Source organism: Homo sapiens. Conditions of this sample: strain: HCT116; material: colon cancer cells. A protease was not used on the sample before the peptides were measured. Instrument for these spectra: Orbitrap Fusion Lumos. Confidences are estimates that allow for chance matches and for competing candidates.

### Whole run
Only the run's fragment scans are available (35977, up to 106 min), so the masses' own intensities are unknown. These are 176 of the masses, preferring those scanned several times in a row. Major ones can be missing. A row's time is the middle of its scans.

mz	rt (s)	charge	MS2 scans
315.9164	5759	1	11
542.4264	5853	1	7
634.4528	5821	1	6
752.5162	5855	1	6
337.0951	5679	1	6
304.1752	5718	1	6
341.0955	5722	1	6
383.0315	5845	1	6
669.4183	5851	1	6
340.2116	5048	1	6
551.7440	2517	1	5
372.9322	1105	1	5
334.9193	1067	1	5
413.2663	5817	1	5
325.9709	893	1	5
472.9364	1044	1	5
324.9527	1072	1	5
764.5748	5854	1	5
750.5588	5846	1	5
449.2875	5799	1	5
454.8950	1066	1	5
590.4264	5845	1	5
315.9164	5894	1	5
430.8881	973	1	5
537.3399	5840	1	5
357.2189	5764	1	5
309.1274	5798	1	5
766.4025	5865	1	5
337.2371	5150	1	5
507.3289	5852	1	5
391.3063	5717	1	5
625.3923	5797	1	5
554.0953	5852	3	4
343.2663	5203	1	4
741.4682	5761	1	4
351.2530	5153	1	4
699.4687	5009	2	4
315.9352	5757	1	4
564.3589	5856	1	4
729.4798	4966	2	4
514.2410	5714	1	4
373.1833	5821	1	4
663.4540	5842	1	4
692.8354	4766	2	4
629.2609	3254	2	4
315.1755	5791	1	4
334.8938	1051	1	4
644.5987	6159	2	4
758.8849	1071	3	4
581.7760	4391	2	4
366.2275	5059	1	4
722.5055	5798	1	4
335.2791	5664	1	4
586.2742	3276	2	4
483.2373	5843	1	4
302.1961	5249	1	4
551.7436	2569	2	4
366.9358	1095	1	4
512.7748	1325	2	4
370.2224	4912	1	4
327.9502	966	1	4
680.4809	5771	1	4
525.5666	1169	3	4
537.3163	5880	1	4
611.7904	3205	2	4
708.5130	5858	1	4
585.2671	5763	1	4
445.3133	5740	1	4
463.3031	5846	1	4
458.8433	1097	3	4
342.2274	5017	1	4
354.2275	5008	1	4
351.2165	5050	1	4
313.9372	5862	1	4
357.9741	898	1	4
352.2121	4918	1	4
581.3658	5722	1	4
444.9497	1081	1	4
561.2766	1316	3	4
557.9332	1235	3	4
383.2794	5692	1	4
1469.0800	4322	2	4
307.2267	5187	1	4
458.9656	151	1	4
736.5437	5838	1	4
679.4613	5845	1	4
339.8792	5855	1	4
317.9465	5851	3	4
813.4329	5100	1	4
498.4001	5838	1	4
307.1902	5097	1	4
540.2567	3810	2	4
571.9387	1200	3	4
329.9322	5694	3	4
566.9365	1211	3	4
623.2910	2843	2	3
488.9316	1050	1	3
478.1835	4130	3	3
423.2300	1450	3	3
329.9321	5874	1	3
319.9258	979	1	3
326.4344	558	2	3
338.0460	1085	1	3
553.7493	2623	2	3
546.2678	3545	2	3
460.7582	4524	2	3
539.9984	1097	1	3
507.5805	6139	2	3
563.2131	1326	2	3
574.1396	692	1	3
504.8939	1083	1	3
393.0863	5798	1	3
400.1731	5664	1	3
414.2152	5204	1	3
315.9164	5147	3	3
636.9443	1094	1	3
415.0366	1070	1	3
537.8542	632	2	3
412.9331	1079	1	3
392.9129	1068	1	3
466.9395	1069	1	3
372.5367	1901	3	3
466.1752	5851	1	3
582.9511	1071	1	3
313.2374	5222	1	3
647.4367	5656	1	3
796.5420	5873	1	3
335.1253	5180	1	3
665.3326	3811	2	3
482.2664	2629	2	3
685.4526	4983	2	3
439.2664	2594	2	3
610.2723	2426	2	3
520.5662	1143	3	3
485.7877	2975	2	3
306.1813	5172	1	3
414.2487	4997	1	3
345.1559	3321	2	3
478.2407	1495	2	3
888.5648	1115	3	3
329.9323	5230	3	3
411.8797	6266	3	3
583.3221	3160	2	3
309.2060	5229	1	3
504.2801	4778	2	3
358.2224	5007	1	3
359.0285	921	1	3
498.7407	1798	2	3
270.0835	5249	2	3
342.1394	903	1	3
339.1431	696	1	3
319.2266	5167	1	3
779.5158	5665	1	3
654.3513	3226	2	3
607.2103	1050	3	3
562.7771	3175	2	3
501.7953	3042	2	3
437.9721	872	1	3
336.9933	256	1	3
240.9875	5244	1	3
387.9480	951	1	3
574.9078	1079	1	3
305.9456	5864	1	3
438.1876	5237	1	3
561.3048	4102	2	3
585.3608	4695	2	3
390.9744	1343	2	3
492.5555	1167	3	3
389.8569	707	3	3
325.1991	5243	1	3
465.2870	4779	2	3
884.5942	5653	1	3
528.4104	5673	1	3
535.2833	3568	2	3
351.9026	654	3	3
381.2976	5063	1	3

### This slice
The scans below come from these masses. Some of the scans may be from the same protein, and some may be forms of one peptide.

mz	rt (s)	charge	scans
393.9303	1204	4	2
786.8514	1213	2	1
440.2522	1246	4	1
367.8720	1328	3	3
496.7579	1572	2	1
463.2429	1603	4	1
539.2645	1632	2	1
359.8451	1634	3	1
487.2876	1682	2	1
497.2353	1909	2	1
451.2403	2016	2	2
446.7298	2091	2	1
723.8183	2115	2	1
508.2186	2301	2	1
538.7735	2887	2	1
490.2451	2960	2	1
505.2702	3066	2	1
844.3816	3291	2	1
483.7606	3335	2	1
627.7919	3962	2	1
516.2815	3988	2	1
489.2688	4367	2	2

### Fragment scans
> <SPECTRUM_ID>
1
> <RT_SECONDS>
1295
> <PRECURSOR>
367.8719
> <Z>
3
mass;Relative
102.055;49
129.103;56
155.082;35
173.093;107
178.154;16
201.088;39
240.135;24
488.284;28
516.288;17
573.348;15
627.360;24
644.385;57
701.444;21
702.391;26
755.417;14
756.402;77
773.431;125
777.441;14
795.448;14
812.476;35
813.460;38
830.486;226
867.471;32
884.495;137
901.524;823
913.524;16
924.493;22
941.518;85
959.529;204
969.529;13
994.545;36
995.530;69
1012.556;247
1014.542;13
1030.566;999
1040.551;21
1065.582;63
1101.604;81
Peptide matches:
* AEKERLREA | 0.90
* AEKEAARKAAG | 0.10
Different peptides fit this precursor.
Protein: Band 4.1-like protein 5 (EPB41L5, Q9HCM4)
Matched peaks (first sequence):
  102.06 Imm-E
  173.09 a2
  201.09 b2
  488.28 y4
  627.36 y5-NH3
  644.39 y5
  755.42 y6-H2O
  756.40 y6-NH3
  773.43 y6
  884.50 y7-NH3
  901.52 y7
  994.55 b8-H2O
  995.53 b8-NH3
  1012.56 b8
  1030.57 y8
  1101.60 p

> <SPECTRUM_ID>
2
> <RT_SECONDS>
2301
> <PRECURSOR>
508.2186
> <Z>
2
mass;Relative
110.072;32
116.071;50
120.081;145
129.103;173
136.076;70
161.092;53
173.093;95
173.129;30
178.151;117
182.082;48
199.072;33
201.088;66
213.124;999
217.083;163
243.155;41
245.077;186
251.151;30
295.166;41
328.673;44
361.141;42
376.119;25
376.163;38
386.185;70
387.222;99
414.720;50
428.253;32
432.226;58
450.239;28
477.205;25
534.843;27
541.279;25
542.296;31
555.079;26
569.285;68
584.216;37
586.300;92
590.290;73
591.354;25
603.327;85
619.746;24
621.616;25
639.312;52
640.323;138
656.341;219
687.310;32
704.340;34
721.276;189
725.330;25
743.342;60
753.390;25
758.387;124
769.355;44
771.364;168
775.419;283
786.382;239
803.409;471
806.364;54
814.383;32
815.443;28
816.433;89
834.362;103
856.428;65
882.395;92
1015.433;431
Peptide matches:
* DEMAHHLY | 0.99
Protein: Engulfment and cell motility protein 3 (ELMO3, Q96BJ8)
Matched peaks:
  110.07 Imm-H
  136.08 Imm-Y
  182.08 y1
  217.08 a2
  245.08 b2
  295.17 y2
  361.14 b6++
  376.12 b3
  386.19 y6++
  432.23 y3
  477.21 int MAHH
  569.29 y4
  584.22 b5
  640.32 y5
  721.28 b6
  771.36 y6
  806.36 a7
  834.36 b7
  882.40 y7-H2O
  1015.43 p
Likely co-fragmented peptide: AEKVNNFPP [z=2] - y1 116.07, b2 201.09, y2 213.12, b4 428.25, b5 542.30, b6 656.34, b7 803.41, y7 815.44

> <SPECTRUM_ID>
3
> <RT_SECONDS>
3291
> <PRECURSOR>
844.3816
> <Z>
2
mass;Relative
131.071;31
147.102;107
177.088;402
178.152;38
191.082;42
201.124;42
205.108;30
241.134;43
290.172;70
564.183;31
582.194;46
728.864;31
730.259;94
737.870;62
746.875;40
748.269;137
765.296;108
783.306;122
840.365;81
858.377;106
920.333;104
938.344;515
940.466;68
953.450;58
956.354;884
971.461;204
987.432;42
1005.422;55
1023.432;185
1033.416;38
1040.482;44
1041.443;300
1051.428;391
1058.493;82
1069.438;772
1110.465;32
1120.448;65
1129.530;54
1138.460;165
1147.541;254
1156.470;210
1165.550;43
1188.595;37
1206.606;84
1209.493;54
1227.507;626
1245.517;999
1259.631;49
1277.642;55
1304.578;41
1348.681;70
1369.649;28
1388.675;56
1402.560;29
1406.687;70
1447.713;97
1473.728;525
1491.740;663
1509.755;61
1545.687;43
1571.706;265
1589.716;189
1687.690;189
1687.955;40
Peptide matches: no peptide assigned

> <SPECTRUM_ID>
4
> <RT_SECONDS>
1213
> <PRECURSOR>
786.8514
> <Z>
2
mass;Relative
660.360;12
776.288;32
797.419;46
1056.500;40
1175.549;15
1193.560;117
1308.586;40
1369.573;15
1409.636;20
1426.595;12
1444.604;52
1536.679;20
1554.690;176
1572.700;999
Peptide matches:
* YTDHGSDHHYRGK | 0.99
Protein: RNA-binding protein 7 (RBM7, Q9Y580)
Matched peaks:
  660.36 y5
  776.29 b7
  797.42 y6
  1056.50 y9
  1175.55 y10-H2O
  1193.56 y10
  1308.59 y11
  1369.57 b11
  1409.64 y12
  1426.60 b12
  1572.70 p

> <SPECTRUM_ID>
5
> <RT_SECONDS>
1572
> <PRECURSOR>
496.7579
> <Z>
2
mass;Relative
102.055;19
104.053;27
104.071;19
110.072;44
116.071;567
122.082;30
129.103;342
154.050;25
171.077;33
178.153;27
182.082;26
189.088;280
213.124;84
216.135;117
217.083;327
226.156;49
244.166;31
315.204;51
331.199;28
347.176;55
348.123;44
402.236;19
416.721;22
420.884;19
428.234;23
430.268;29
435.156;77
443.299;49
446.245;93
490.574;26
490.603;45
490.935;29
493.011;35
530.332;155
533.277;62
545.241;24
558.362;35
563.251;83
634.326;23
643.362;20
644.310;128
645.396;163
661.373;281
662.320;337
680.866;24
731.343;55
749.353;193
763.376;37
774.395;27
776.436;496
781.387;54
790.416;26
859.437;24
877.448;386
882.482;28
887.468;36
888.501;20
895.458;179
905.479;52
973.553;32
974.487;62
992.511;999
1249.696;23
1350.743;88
Peptide matches:
* SEMSKVSKP | 0.99
Protein: General transcription factor 3C polypeptide 2 (GTF3C2, Q8WUA4)
Matched peaks:
  102.06 Imm-E
  104.05 Imm-M
  116.07 y1
  189.09 a2
  216.14 int SK
  217.08 b2
  226.16 y2-H2O
  244.17 y2
  315.20 int SKV
  331.20 y3
  347.18 int MSK
  348.12 b3
  402.24 int SKVS
  430.27 y4
  435.16 b4
  443.30 int KVSK
  446.25 int MSKV
  545.24 b5-H2O
  558.36 y5
  563.25 b5
  634.33 a6
  644.31 b6-H2O
  645.40 y6
  662.32 b6
  731.34 b7-H2O
  749.35 b7
  776.44 y7
  859.44 b8-H2O
  877.45 b8
  887.47 y8-H2O
  905.48 y8
  992.51 p

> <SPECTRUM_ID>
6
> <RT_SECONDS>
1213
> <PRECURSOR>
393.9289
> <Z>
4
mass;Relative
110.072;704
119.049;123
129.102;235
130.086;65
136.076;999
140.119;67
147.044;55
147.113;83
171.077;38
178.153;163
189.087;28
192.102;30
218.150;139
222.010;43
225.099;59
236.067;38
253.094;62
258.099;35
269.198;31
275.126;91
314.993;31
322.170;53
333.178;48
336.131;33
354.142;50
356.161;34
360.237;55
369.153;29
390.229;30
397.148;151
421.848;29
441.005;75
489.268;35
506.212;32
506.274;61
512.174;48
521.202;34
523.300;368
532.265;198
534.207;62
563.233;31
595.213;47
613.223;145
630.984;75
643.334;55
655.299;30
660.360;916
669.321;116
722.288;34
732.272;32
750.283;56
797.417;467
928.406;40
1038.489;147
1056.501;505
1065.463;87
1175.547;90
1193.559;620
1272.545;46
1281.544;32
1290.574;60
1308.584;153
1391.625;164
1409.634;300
Same neutral mass as scan 4, at another charge and at about the same time. The peaks in common include that scan's y5, y6, y9, y10, y11 and y12.
Peptide matches:
* YTDHGSDHHYRGK | 0.99
Protein: RNA-binding protein 7 (RBM7, Q9Y580)
Matched peaks:
  110.07 Imm-H
  129.10 y1-H2O
  130.09 y1-NH3
  136.08 Imm-Y
  147.11 y1
  225.10 int DH-CO
  253.09 int DH
  275.13 int HH
  322.17 y5-NH3++
  336.13 int TDH-H2O
  354.14 int TDH
  360.24 y3
  397.15 int DHGS
  506.27 y4-NH3
  523.30 y4
  643.33 y5-NH3
  660.36 y5
  797.42 y6
  1038.49 y9-H2O
  1056.50 y9
  1175.55 y10-H2O
  1193.56 y10
  1290.57 y11-H2O
  1308.58 y11
  1391.63 y12-H2O
  1409.63 y12

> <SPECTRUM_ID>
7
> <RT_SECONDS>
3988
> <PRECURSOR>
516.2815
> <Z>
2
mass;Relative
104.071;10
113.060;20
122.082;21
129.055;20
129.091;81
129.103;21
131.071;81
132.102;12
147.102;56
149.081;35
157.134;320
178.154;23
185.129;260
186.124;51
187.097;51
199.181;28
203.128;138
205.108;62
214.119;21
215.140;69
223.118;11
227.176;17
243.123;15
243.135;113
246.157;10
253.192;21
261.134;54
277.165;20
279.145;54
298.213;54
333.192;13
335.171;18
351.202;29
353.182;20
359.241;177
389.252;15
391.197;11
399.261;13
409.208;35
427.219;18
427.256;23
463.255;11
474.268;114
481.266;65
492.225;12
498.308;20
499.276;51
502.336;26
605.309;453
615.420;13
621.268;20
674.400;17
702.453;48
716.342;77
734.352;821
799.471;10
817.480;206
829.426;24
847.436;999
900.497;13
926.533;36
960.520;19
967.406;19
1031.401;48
Peptide matches:
* ALLEMDARL | 0.99
Protein: Exosome complex component RRP41 (EXOSC4, Q9NPD3)
Matched peaks:
  132.10 y1
  157.13 a2
  185.13 b2
  199.18 int LL-CO
  215.14 int LE-CO
  227.18 int LL
  243.14 int LE
  298.21 b3
  359.24 y3
  399.26 a4
  427.26 b4
  474.27 y4
  605.31 y5
  716.34 y6-H2O
  734.35 y6
  829.43 y7-H2O
  847.44 y7
  960.52 y8
Likely co-fragmented peptide: NVDSLITRL [z=2] - b2 214.12, y3 389.25, y4 502.34, y5 615.42, y6 702.45, y7 817.48

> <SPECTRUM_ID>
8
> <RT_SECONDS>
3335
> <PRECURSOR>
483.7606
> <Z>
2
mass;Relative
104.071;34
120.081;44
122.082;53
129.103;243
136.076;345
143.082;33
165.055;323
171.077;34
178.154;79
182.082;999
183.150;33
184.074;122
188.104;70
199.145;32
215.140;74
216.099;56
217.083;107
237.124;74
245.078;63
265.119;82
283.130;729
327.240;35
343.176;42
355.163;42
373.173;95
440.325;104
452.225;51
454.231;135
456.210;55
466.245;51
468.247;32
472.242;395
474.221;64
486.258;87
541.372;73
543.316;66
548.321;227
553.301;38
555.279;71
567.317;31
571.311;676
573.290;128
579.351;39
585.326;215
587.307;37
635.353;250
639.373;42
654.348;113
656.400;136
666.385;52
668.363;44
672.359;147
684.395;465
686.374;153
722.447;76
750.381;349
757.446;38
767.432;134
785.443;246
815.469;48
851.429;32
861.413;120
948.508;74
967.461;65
Peptide matches:
* DEKVVITY | 0.99
Protein: Abnormal spindle-like microcephaly-associated protein (ASPM, Q8IZT6)
Matched peaks:
  136.08 Imm-Y
  182.08 y1
  199.15 int VV
  215.14 int IT
  217.08 a2
  245.08 b2
  265.12 y2-H2O
  283.13 y2
  327.24 int KVV
  355.16 b3-H2O
  373.17 b3
  440.33 int KVVI
  454.23 b4-H2O
  472.24 b4
  543.32 a5
  553.30 b5-H2O
  571.31 b5
  656.40 a6
  666.39 b6-H2O
  684.40 b6
  722.45 y6
  757.45 a7
  767.43 b7-H2O
  785.44 b7
Likely co-fragmented peptide: NTDSPLRY [z=2] - b2 216.10, y4 548.32, y5 635.35, y6 750.38, y7 851.43

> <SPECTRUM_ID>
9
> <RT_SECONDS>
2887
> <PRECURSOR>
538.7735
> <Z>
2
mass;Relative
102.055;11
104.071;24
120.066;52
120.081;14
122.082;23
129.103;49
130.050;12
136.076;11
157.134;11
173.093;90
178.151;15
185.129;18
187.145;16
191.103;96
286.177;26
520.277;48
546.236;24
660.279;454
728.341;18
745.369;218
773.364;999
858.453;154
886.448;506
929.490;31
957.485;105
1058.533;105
Peptide matches:
* REMENIIAT | 0.99
Protein: Activating signal cointegrator 1 complex subunit 3 (ASCC3, Q8N3C0)
Matched peaks:
  102.06 y1-H2O
  120.07 y1
  157.13 int IA-CO
  173.09 y2-H2O
  185.13 int IA
  191.10 y2
  286.18 y3-H2O
  546.24 b4
  660.28 b5
  745.37 a6
  773.36 b6
  858.45 a7
  886.45 b7
  929.49 a8
  957.49 b8

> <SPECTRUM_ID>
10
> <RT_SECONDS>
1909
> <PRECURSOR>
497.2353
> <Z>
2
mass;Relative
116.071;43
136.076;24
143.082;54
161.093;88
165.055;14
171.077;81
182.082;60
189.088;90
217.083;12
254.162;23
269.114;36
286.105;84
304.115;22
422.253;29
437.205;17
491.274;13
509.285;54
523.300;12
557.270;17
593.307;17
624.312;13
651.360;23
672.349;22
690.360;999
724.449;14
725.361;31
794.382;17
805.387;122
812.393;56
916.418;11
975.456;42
Peptide matches:
* STDPRPASY | 0.99
Protein: Axin-1 (AXIN1, O15169)
Matched peaks:
  136.08 Imm-Y
  161.09 a2
  171.08 b2-H2O
  182.08 y1
  189.09 b2
  217.08 int TD
  254.16 int PR
  269.11 y2
  286.11 b3-H2O
  304.12 b3
  422.25 int PRPA
  437.21 y4
  509.29 int PRPAS
  557.27 b5
  593.31 y5
  672.35 y6-H2O
  690.36 y6
  725.36 b7
  794.38 b8-H2O
  805.39 y7
  812.39 b8

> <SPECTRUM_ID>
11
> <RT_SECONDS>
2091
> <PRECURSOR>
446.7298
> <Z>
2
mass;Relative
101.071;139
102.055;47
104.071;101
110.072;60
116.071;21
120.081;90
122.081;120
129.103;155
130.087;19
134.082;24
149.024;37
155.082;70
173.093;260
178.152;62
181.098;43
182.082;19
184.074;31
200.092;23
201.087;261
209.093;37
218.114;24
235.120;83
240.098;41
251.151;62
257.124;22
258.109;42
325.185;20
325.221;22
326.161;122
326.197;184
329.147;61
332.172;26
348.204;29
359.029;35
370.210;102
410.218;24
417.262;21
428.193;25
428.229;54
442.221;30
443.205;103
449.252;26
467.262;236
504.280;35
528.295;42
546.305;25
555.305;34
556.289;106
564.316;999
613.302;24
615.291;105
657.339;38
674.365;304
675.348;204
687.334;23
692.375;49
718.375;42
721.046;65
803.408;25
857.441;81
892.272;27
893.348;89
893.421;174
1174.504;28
Peptide matches:
* AEQPPHLT | 0.99
Protein: Phosphoserine phosphatase (PSPH, P78330)
Matched peaks:
  101.07 Imm-Q
  102.06 y1-H2O
  110.07 Imm-H
  173.09 a2
  201.09 b2
  235.12 int PH
  240.10 int EQ-H2O
  251.15 int HL
  258.11 int EQ
  329.15 b3
  332.17 int PPH
  348.20 int PHL
  370.21 y3
  449.25 y4-H2O
  467.26 y4
  546.31 y5-H2O
  564.32 y5
  674.37 y6-H2O
  675.35 y6-NH3
  692.38 y6
  803.41 y7-H2O

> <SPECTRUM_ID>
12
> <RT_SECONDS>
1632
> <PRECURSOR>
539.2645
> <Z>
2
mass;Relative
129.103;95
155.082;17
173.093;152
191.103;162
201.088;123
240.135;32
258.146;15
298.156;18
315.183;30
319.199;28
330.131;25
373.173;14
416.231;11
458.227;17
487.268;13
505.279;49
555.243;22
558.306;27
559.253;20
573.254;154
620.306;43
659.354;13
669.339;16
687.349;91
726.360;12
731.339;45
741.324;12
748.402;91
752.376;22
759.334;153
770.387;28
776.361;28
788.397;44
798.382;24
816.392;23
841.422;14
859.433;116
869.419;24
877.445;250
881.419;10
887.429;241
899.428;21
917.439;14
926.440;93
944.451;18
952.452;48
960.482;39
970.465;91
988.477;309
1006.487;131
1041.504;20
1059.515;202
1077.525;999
Peptide matches:
* AEEKDWKTA | 0.99
Protein: 26S proteasome non-ATPase regulatory subunit 11 (PSMD11, O00231)
Matched peaks:
  173.09 a2
  191.10 y2
  201.09 b2
  240.14 int EK-H2O
  258.15 int EK
  315.18 int WK
  319.20 y3
  330.13 b3
  373.17 int EKD
  416.23 int WKT
  458.23 b4
  487.27 y4-H2O
  505.28 y4
  555.24 b5-H2O
  558.31 int KDWK
  559.25 int EKDW
  573.25 b5
  620.31 y5
  731.34 a6
  741.32 b6-H2O
  748.40 y6
  759.33 b6
  859.43 y7-H2O
  869.42 b7-H2O
  877.45 y7
  887.43 b7
  960.48 a8
  970.47 b8-H2O
  988.48 b8
  1006.49 y8
  1077.53 p

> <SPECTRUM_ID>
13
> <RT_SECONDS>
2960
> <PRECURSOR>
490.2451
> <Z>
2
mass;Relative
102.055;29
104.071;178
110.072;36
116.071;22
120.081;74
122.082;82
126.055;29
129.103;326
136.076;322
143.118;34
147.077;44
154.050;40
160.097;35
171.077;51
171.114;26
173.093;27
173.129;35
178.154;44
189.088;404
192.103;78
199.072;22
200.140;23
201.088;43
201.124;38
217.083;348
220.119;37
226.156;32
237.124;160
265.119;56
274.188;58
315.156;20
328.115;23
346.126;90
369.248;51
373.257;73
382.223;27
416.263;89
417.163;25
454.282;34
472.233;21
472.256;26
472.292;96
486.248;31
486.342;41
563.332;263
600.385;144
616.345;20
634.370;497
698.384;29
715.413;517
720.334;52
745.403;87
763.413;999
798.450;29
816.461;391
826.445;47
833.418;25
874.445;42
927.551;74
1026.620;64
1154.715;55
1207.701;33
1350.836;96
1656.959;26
Peptide matches:
* SEEARFQL | 0.80
* SEEAFRQL | 0.15
The order of two neighbouring residues is in doubt.
Protein: Pleckstrin homology domain-containing family J member 1 (PLEKHJ1, Q9NW61), if the peptide is right
Matched peaks (first sequence):
  102.06 Imm-E
  120.08 Imm-F
  173.09 int EA-CO
  189.09 a2
  199.07 b2-H2O
  201.09 int EA
  217.08 b2
  328.12 b3-H2O
  346.13 b3
  417.16 b4
  563.33 y4
  634.37 y5
  720.33 b6
  745.40 y6-H2O
  763.41 y6
  874.45 y7-H2O

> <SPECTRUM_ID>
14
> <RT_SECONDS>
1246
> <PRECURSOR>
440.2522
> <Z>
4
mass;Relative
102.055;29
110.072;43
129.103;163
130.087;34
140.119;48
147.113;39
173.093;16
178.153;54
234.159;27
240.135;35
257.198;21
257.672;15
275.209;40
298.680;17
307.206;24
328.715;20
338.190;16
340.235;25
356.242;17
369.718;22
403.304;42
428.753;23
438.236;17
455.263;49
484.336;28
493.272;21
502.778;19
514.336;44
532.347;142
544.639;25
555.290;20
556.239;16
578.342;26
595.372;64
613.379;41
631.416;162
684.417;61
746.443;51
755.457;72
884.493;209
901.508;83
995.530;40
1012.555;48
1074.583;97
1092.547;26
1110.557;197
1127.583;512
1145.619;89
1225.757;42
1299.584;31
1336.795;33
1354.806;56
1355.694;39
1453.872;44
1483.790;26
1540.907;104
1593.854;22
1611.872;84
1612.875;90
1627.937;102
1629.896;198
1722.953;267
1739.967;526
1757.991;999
Peptide matches:
* KRAKEAAEQDVEKKK | 0.99
Protein: Large ribosomal subunit protein eL13 (RPL13, P26373)
Matched peaks:
  102.06 Imm-E
  129.10 y1-H2O
  130.09 y1-NH3
  147.11 y1
  234.16 b4-NH3++
  257.20 y2-H2O
  257.67 y4-H2O++
  275.21 y2
  298.68 b5-NH3++
  307.21 y5-H2O++
  338.19 b9+++
  356.24 b3
  369.72 b7-NH3++
  403.30 y3
  428.75 y7-H2O++
  484.34 b4
  493.27 y8-H2O++
  514.34 y4-H2O
  532.35 y4
  555.29 b10-H2O++
  595.37 b5-H2O
  613.38 b5
  631.42 y5
  684.42 b6
  746.44 y6
  755.46 b7
  884.49 b8
  995.53 b9-NH3
  1012.56 b9
  1074.58 y9
  1110.56 b10-NH3
  1127.58 b10
  1145.62 y10
  1355.69 b12
  1483.79 b13
  1611.87 b14
  1612.88 y14-NH3
  1629.90 y14
  1757.99 p

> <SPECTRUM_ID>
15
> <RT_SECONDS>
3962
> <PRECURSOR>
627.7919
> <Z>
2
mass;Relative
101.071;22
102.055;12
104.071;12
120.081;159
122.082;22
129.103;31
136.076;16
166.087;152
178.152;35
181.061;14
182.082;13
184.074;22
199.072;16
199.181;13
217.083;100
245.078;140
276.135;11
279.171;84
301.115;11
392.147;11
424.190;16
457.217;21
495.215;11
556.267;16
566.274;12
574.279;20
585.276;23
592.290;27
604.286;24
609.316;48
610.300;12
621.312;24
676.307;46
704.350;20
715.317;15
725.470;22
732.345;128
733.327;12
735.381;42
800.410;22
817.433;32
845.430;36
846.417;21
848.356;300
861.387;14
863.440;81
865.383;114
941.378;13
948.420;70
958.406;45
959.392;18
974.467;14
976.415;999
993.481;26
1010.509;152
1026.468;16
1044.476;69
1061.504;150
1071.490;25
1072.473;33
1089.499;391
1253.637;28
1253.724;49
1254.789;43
Peptide matches:
* DEFQRGDQLF | 0.99
Protein: Zinc finger SWIM domain-containing protein 8 (ZSWIM8, A7E2V4)
Matched peaks:
  101.07 Imm-Q
  102.06 Imm-E
  120.08 Imm-F
  166.09 y1
  217.08 a2
  245.08 b2
  276.14 int FQ
  279.17 y2
  301.12 int GDQ
  392.15 b3
  457.22 int QRGD
  676.31 b5
  715.32 b6-H2O
  733.33 b6
  735.38 y6
  845.43 y7-H2O
  846.42 y7-NH3
  848.36 b7
  863.44 y7
  948.42 a8
  958.41 b8-H2O
  959.39 b8-NH3
  976.42 b8
  993.48 y8-NH3
  1010.51 y8
  1061.50 a9
  1071.49 b9-H2O
  1072.47 b9-NH3
  1089.50 b9

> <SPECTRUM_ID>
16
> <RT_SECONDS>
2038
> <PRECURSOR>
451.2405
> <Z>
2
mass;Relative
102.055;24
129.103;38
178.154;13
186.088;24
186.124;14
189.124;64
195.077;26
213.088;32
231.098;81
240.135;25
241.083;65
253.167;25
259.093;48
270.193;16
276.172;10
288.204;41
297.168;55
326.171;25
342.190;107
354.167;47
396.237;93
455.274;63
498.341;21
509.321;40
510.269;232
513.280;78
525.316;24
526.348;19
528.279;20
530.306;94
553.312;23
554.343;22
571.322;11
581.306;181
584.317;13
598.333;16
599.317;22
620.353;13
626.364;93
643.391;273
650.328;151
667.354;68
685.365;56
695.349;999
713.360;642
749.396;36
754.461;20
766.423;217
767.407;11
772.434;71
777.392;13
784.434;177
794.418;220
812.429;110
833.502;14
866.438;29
Peptide matches:
* EEIRANVA | 0.99
Protein: Syntenin-1 (SDCBP, O00560)
Matched peaks:
  102.06 a1
  186.09 int AN
  189.12 y2
  231.10 a2
  241.08 b2-H2O
  259.09 b2
  270.19 int IR
  342.19 int RAN
  354.17 b3-H2O
  455.27 int IRAN
  510.27 b4-H2O
  513.28 y5-NH3
  528.28 b4
  530.31 y5
  571.32 a5
  581.31 b5-H2O
  599.32 b5
  626.36 y6-NH3
  643.39 y6
  685.37 a6
  695.35 b6-H2O
  713.36 b6
  772.43 y7
  784.43 a7
  794.42 b7-H2O
  812.43 b7

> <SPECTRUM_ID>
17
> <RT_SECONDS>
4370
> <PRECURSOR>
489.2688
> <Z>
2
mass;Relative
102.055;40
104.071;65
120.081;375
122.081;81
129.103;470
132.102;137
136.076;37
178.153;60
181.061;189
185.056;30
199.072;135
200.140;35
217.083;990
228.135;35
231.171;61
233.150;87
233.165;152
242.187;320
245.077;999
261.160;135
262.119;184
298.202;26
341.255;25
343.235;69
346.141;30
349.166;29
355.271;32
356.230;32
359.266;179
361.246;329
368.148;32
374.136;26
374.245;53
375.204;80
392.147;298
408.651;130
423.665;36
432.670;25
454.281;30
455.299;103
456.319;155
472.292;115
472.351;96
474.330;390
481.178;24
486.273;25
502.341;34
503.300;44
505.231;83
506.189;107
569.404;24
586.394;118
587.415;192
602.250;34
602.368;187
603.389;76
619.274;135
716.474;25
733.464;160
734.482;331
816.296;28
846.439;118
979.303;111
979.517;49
Peptide matches:
* DEFNIKVL | 0.98
Protein: Cytohesin-3 (CYTH3, O43739)
Matched peaks:
  102.06 Imm-E
  120.08 Imm-F
  132.10 y1
  200.14 int NI-CO
  217.08 a2
  228.14 int NI
  231.17 y2
  242.19 int IK
  245.08 b2
  262.12 int FN
  341.26 y3-H2O
  356.23 int NIK
  359.27 y3
  374.14 b3-H2O
  375.20 int FNI
  392.15 b3
  455.30 int NIKV
  472.35 y4
  503.30 int FNIK
  506.19 b4
  586.39 y5
  602.25 b5-NH3
  619.27 b5
  733.46 y6
  846.44 b7

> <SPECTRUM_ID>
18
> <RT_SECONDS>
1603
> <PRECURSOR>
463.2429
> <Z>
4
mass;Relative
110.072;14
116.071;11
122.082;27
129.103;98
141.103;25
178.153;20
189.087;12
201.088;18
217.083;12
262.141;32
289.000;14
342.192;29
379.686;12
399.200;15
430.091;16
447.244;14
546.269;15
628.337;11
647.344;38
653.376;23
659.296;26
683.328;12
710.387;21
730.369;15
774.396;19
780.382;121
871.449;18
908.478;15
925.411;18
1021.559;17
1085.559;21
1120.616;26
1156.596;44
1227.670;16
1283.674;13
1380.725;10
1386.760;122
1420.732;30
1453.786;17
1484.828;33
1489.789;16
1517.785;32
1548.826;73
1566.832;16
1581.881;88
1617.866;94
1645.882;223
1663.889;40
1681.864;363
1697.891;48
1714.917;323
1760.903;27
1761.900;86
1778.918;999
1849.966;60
Peptide matches:
* APSRNGM(+15.99)VLKPHFHKD | 0.99
Protein: Large ribosomal subunit protein eL13 (RPL13, P26373)
Matched peaks:
  110.07 Imm-H
  141.10 a2
  262.14 y2
  399.20 y3
  447.24 p-CH4SO++++
  546.27 y4
  647.34 int PHFHK
  659.30 int PSRNGM(+15.99)
  683.33 y5
  780.38 y6
  908.48 y7
  1021.56 y8
  1420.73 y12-H2O
  1617.87 y14-CH4SO
  1681.86 y14
  1714.92 y15-CH4SO
  1760.90 y15-H2O
  1761.90 y15-NH3
  1778.92 y15
  1849.97 p

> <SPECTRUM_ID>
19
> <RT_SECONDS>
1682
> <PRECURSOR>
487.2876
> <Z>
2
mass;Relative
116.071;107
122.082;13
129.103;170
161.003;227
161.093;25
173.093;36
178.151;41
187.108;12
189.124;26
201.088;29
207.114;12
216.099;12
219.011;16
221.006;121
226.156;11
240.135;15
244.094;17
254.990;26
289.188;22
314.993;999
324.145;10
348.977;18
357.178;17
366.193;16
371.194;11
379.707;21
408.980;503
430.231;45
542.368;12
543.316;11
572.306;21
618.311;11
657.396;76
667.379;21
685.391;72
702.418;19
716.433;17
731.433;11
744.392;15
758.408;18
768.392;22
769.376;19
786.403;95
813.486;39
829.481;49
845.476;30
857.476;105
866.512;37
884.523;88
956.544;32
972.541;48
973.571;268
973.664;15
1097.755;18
Peptide matches:
* KEQVSIKAA | 0.90
Protein: Gamma-taxilin (TXLNG, Q9NUQ3)
Matched peaks:
  161.09 y2
  240.14 b2-H2O
  289.19 y3
  572.31 b5
  657.40 a6
  667.38 b6-H2O
  685.39 b6
  716.43 y7
  813.49 b7
  845.48 y8
  866.51 b8-H2O
  884.52 b8
  973.57 p

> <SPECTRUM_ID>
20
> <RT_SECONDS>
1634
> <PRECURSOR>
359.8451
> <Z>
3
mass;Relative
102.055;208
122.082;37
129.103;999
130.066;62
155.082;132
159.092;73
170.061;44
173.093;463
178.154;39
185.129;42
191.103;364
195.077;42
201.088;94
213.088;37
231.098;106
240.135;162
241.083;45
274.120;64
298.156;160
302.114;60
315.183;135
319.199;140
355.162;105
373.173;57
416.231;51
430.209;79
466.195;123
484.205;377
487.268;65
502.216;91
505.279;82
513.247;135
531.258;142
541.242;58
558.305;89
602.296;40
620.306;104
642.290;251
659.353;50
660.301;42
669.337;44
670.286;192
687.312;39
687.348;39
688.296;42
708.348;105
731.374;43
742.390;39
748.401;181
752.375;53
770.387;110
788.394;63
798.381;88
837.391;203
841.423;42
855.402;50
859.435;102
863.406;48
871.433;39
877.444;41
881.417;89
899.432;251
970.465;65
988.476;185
Same neutral mass as scan 12, at another charge and at about the same time. The peaks in common include that scan's b2, b8, y2, y3, y4, y5, y6 and y7.
Peptide matches:
* AEEKDWKTA | 0.99
Protein: 26S proteasome non-ATPase regulatory subunit 11 (PSMD11, O00231)
Matched peaks:
  102.06 Imm-E
  159.09 Imm-W
  173.09 a2
  191.10 y2
  201.09 b2
  319.20 y3
  355.16 int EKD-H2O
  373.17 int EKD
  416.23 int WKT
  430.21 int KDW
  487.27 y4-H2O
  502.22 int EEKD
  505.28 y4
  531.26 int DWKT
  558.31 int KDWK
  602.30 y5-H2O
  620.31 y5
  731.37 y6-NH3
  748.40 y6
  859.44 y7-H2O
  877.44 y7
  970.47 b8-H2O
  988.48 b8

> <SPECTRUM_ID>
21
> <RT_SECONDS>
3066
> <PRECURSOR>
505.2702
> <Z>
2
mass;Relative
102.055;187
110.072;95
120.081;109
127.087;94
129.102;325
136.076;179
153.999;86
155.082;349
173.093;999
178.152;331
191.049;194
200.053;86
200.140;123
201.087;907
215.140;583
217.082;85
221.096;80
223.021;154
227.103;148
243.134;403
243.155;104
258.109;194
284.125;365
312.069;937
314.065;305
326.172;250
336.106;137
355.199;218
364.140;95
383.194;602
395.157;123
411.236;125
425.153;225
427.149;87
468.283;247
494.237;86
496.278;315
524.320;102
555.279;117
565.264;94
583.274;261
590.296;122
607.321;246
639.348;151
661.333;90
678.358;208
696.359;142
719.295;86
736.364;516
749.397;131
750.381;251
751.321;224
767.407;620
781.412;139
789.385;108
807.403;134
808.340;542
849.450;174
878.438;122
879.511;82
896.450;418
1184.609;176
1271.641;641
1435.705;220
Peptide matches:
* LEQDLHLAA | 0.99
Protein: Cerebellar degeneration-related protein 2-like (CDR2L, Q86X02)
Matched peaks:
  102.06 Imm-E
  110.07 Imm-H
  215.14 a2
  243.13 b2
  411.24 y4
  494.24 int QDLH
  524.32 y5
  639.35 y6
  736.36 b6
  749.40 y7-H2O
  750.38 y7-NH3
  767.41 y7
  849.45 b7
  878.44 y8-H2O
  896.45 y8

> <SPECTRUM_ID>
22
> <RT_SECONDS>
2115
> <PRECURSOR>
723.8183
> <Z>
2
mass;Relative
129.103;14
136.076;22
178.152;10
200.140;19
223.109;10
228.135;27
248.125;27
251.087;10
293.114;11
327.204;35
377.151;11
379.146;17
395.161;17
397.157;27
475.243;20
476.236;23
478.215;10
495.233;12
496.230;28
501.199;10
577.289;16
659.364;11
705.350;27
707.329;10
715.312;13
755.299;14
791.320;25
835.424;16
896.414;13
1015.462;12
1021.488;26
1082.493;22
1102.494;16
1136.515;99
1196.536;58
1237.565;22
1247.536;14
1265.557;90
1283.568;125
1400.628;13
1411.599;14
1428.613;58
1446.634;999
Peptide matches:
* YSNWRKGEDEY | 0.99
Protein: FACT complex subunit SPT16 (SUPT16H, Q9Y5B9)
Matched peaks:
  136.08 Imm-Y
  223.11 a2
  293.11 y2-H2O
  707.33 b5
  715.31 p-NH3++
  835.42 b6
  896.41 y7
  1021.49 b8
  1082.49 y8
  1136.52 b9
  1196.54 y9
  1237.57 a10
  1247.54 b10-H2O
  1265.56 b10
  1283.57 y10
  1446.63 p

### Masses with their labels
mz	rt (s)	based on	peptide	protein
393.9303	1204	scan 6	YTDHGSDHHYRGK	RBM7
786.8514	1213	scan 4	YTDHGSDHHYRGK	RBM7
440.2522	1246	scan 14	KRAKEAAEQDVEKKK	RPL13
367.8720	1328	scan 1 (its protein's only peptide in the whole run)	AEKERLREA	EPB41L5 (rests on one peptide)
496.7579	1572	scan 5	SEMSKVSKP	GTF3C2
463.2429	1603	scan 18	APSRNGM(+15.99)VLKPHFHKD	RPL13
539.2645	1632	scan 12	AEEKDWKTA	PSMD11
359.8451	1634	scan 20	AEEKDWKTA	PSMD11
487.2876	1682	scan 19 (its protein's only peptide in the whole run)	KEQVSIKAA	TXLNG (rests on one peptide)
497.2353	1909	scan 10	STDPRPASY	AXIN1
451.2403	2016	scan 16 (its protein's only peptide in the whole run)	EEIRANVA	SDCBP (rests on one peptide)
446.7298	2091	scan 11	AEQPPHLT	PSPH
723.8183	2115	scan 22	YSNWRKGEDEY	SUPT16H
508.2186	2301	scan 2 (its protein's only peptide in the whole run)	DEMAHHLY	ELMO3 (rests on one peptide)
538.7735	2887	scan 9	REMENIIAT	ASCC3
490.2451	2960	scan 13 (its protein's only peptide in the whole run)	SEEARFQL (uncertain)	PLEKHJ1, if the peptide is right (rests on one peptide)
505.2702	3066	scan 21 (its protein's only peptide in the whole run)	LEQDLHLAA	CDR2L (rests on one peptide)
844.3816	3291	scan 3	unknown	-
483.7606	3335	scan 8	DEKVVITY	ASPM
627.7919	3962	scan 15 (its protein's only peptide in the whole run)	DEFQRGDQLF	ZSWIM8 (rests on one peptide)
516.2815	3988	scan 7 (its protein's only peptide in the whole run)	ALLEMDARL	EXOSC4 (rests on one peptide)
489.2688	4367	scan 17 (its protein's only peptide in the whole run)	DEFNIKVL	CYTH3 (rests on one peptide)

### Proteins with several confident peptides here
- Scans 14 and 18: 2 peptides of Large ribosomal subunit protein eL13 (RPL13, P26373). These scans cover residues 2-17 and 197-211 of its 211 residues.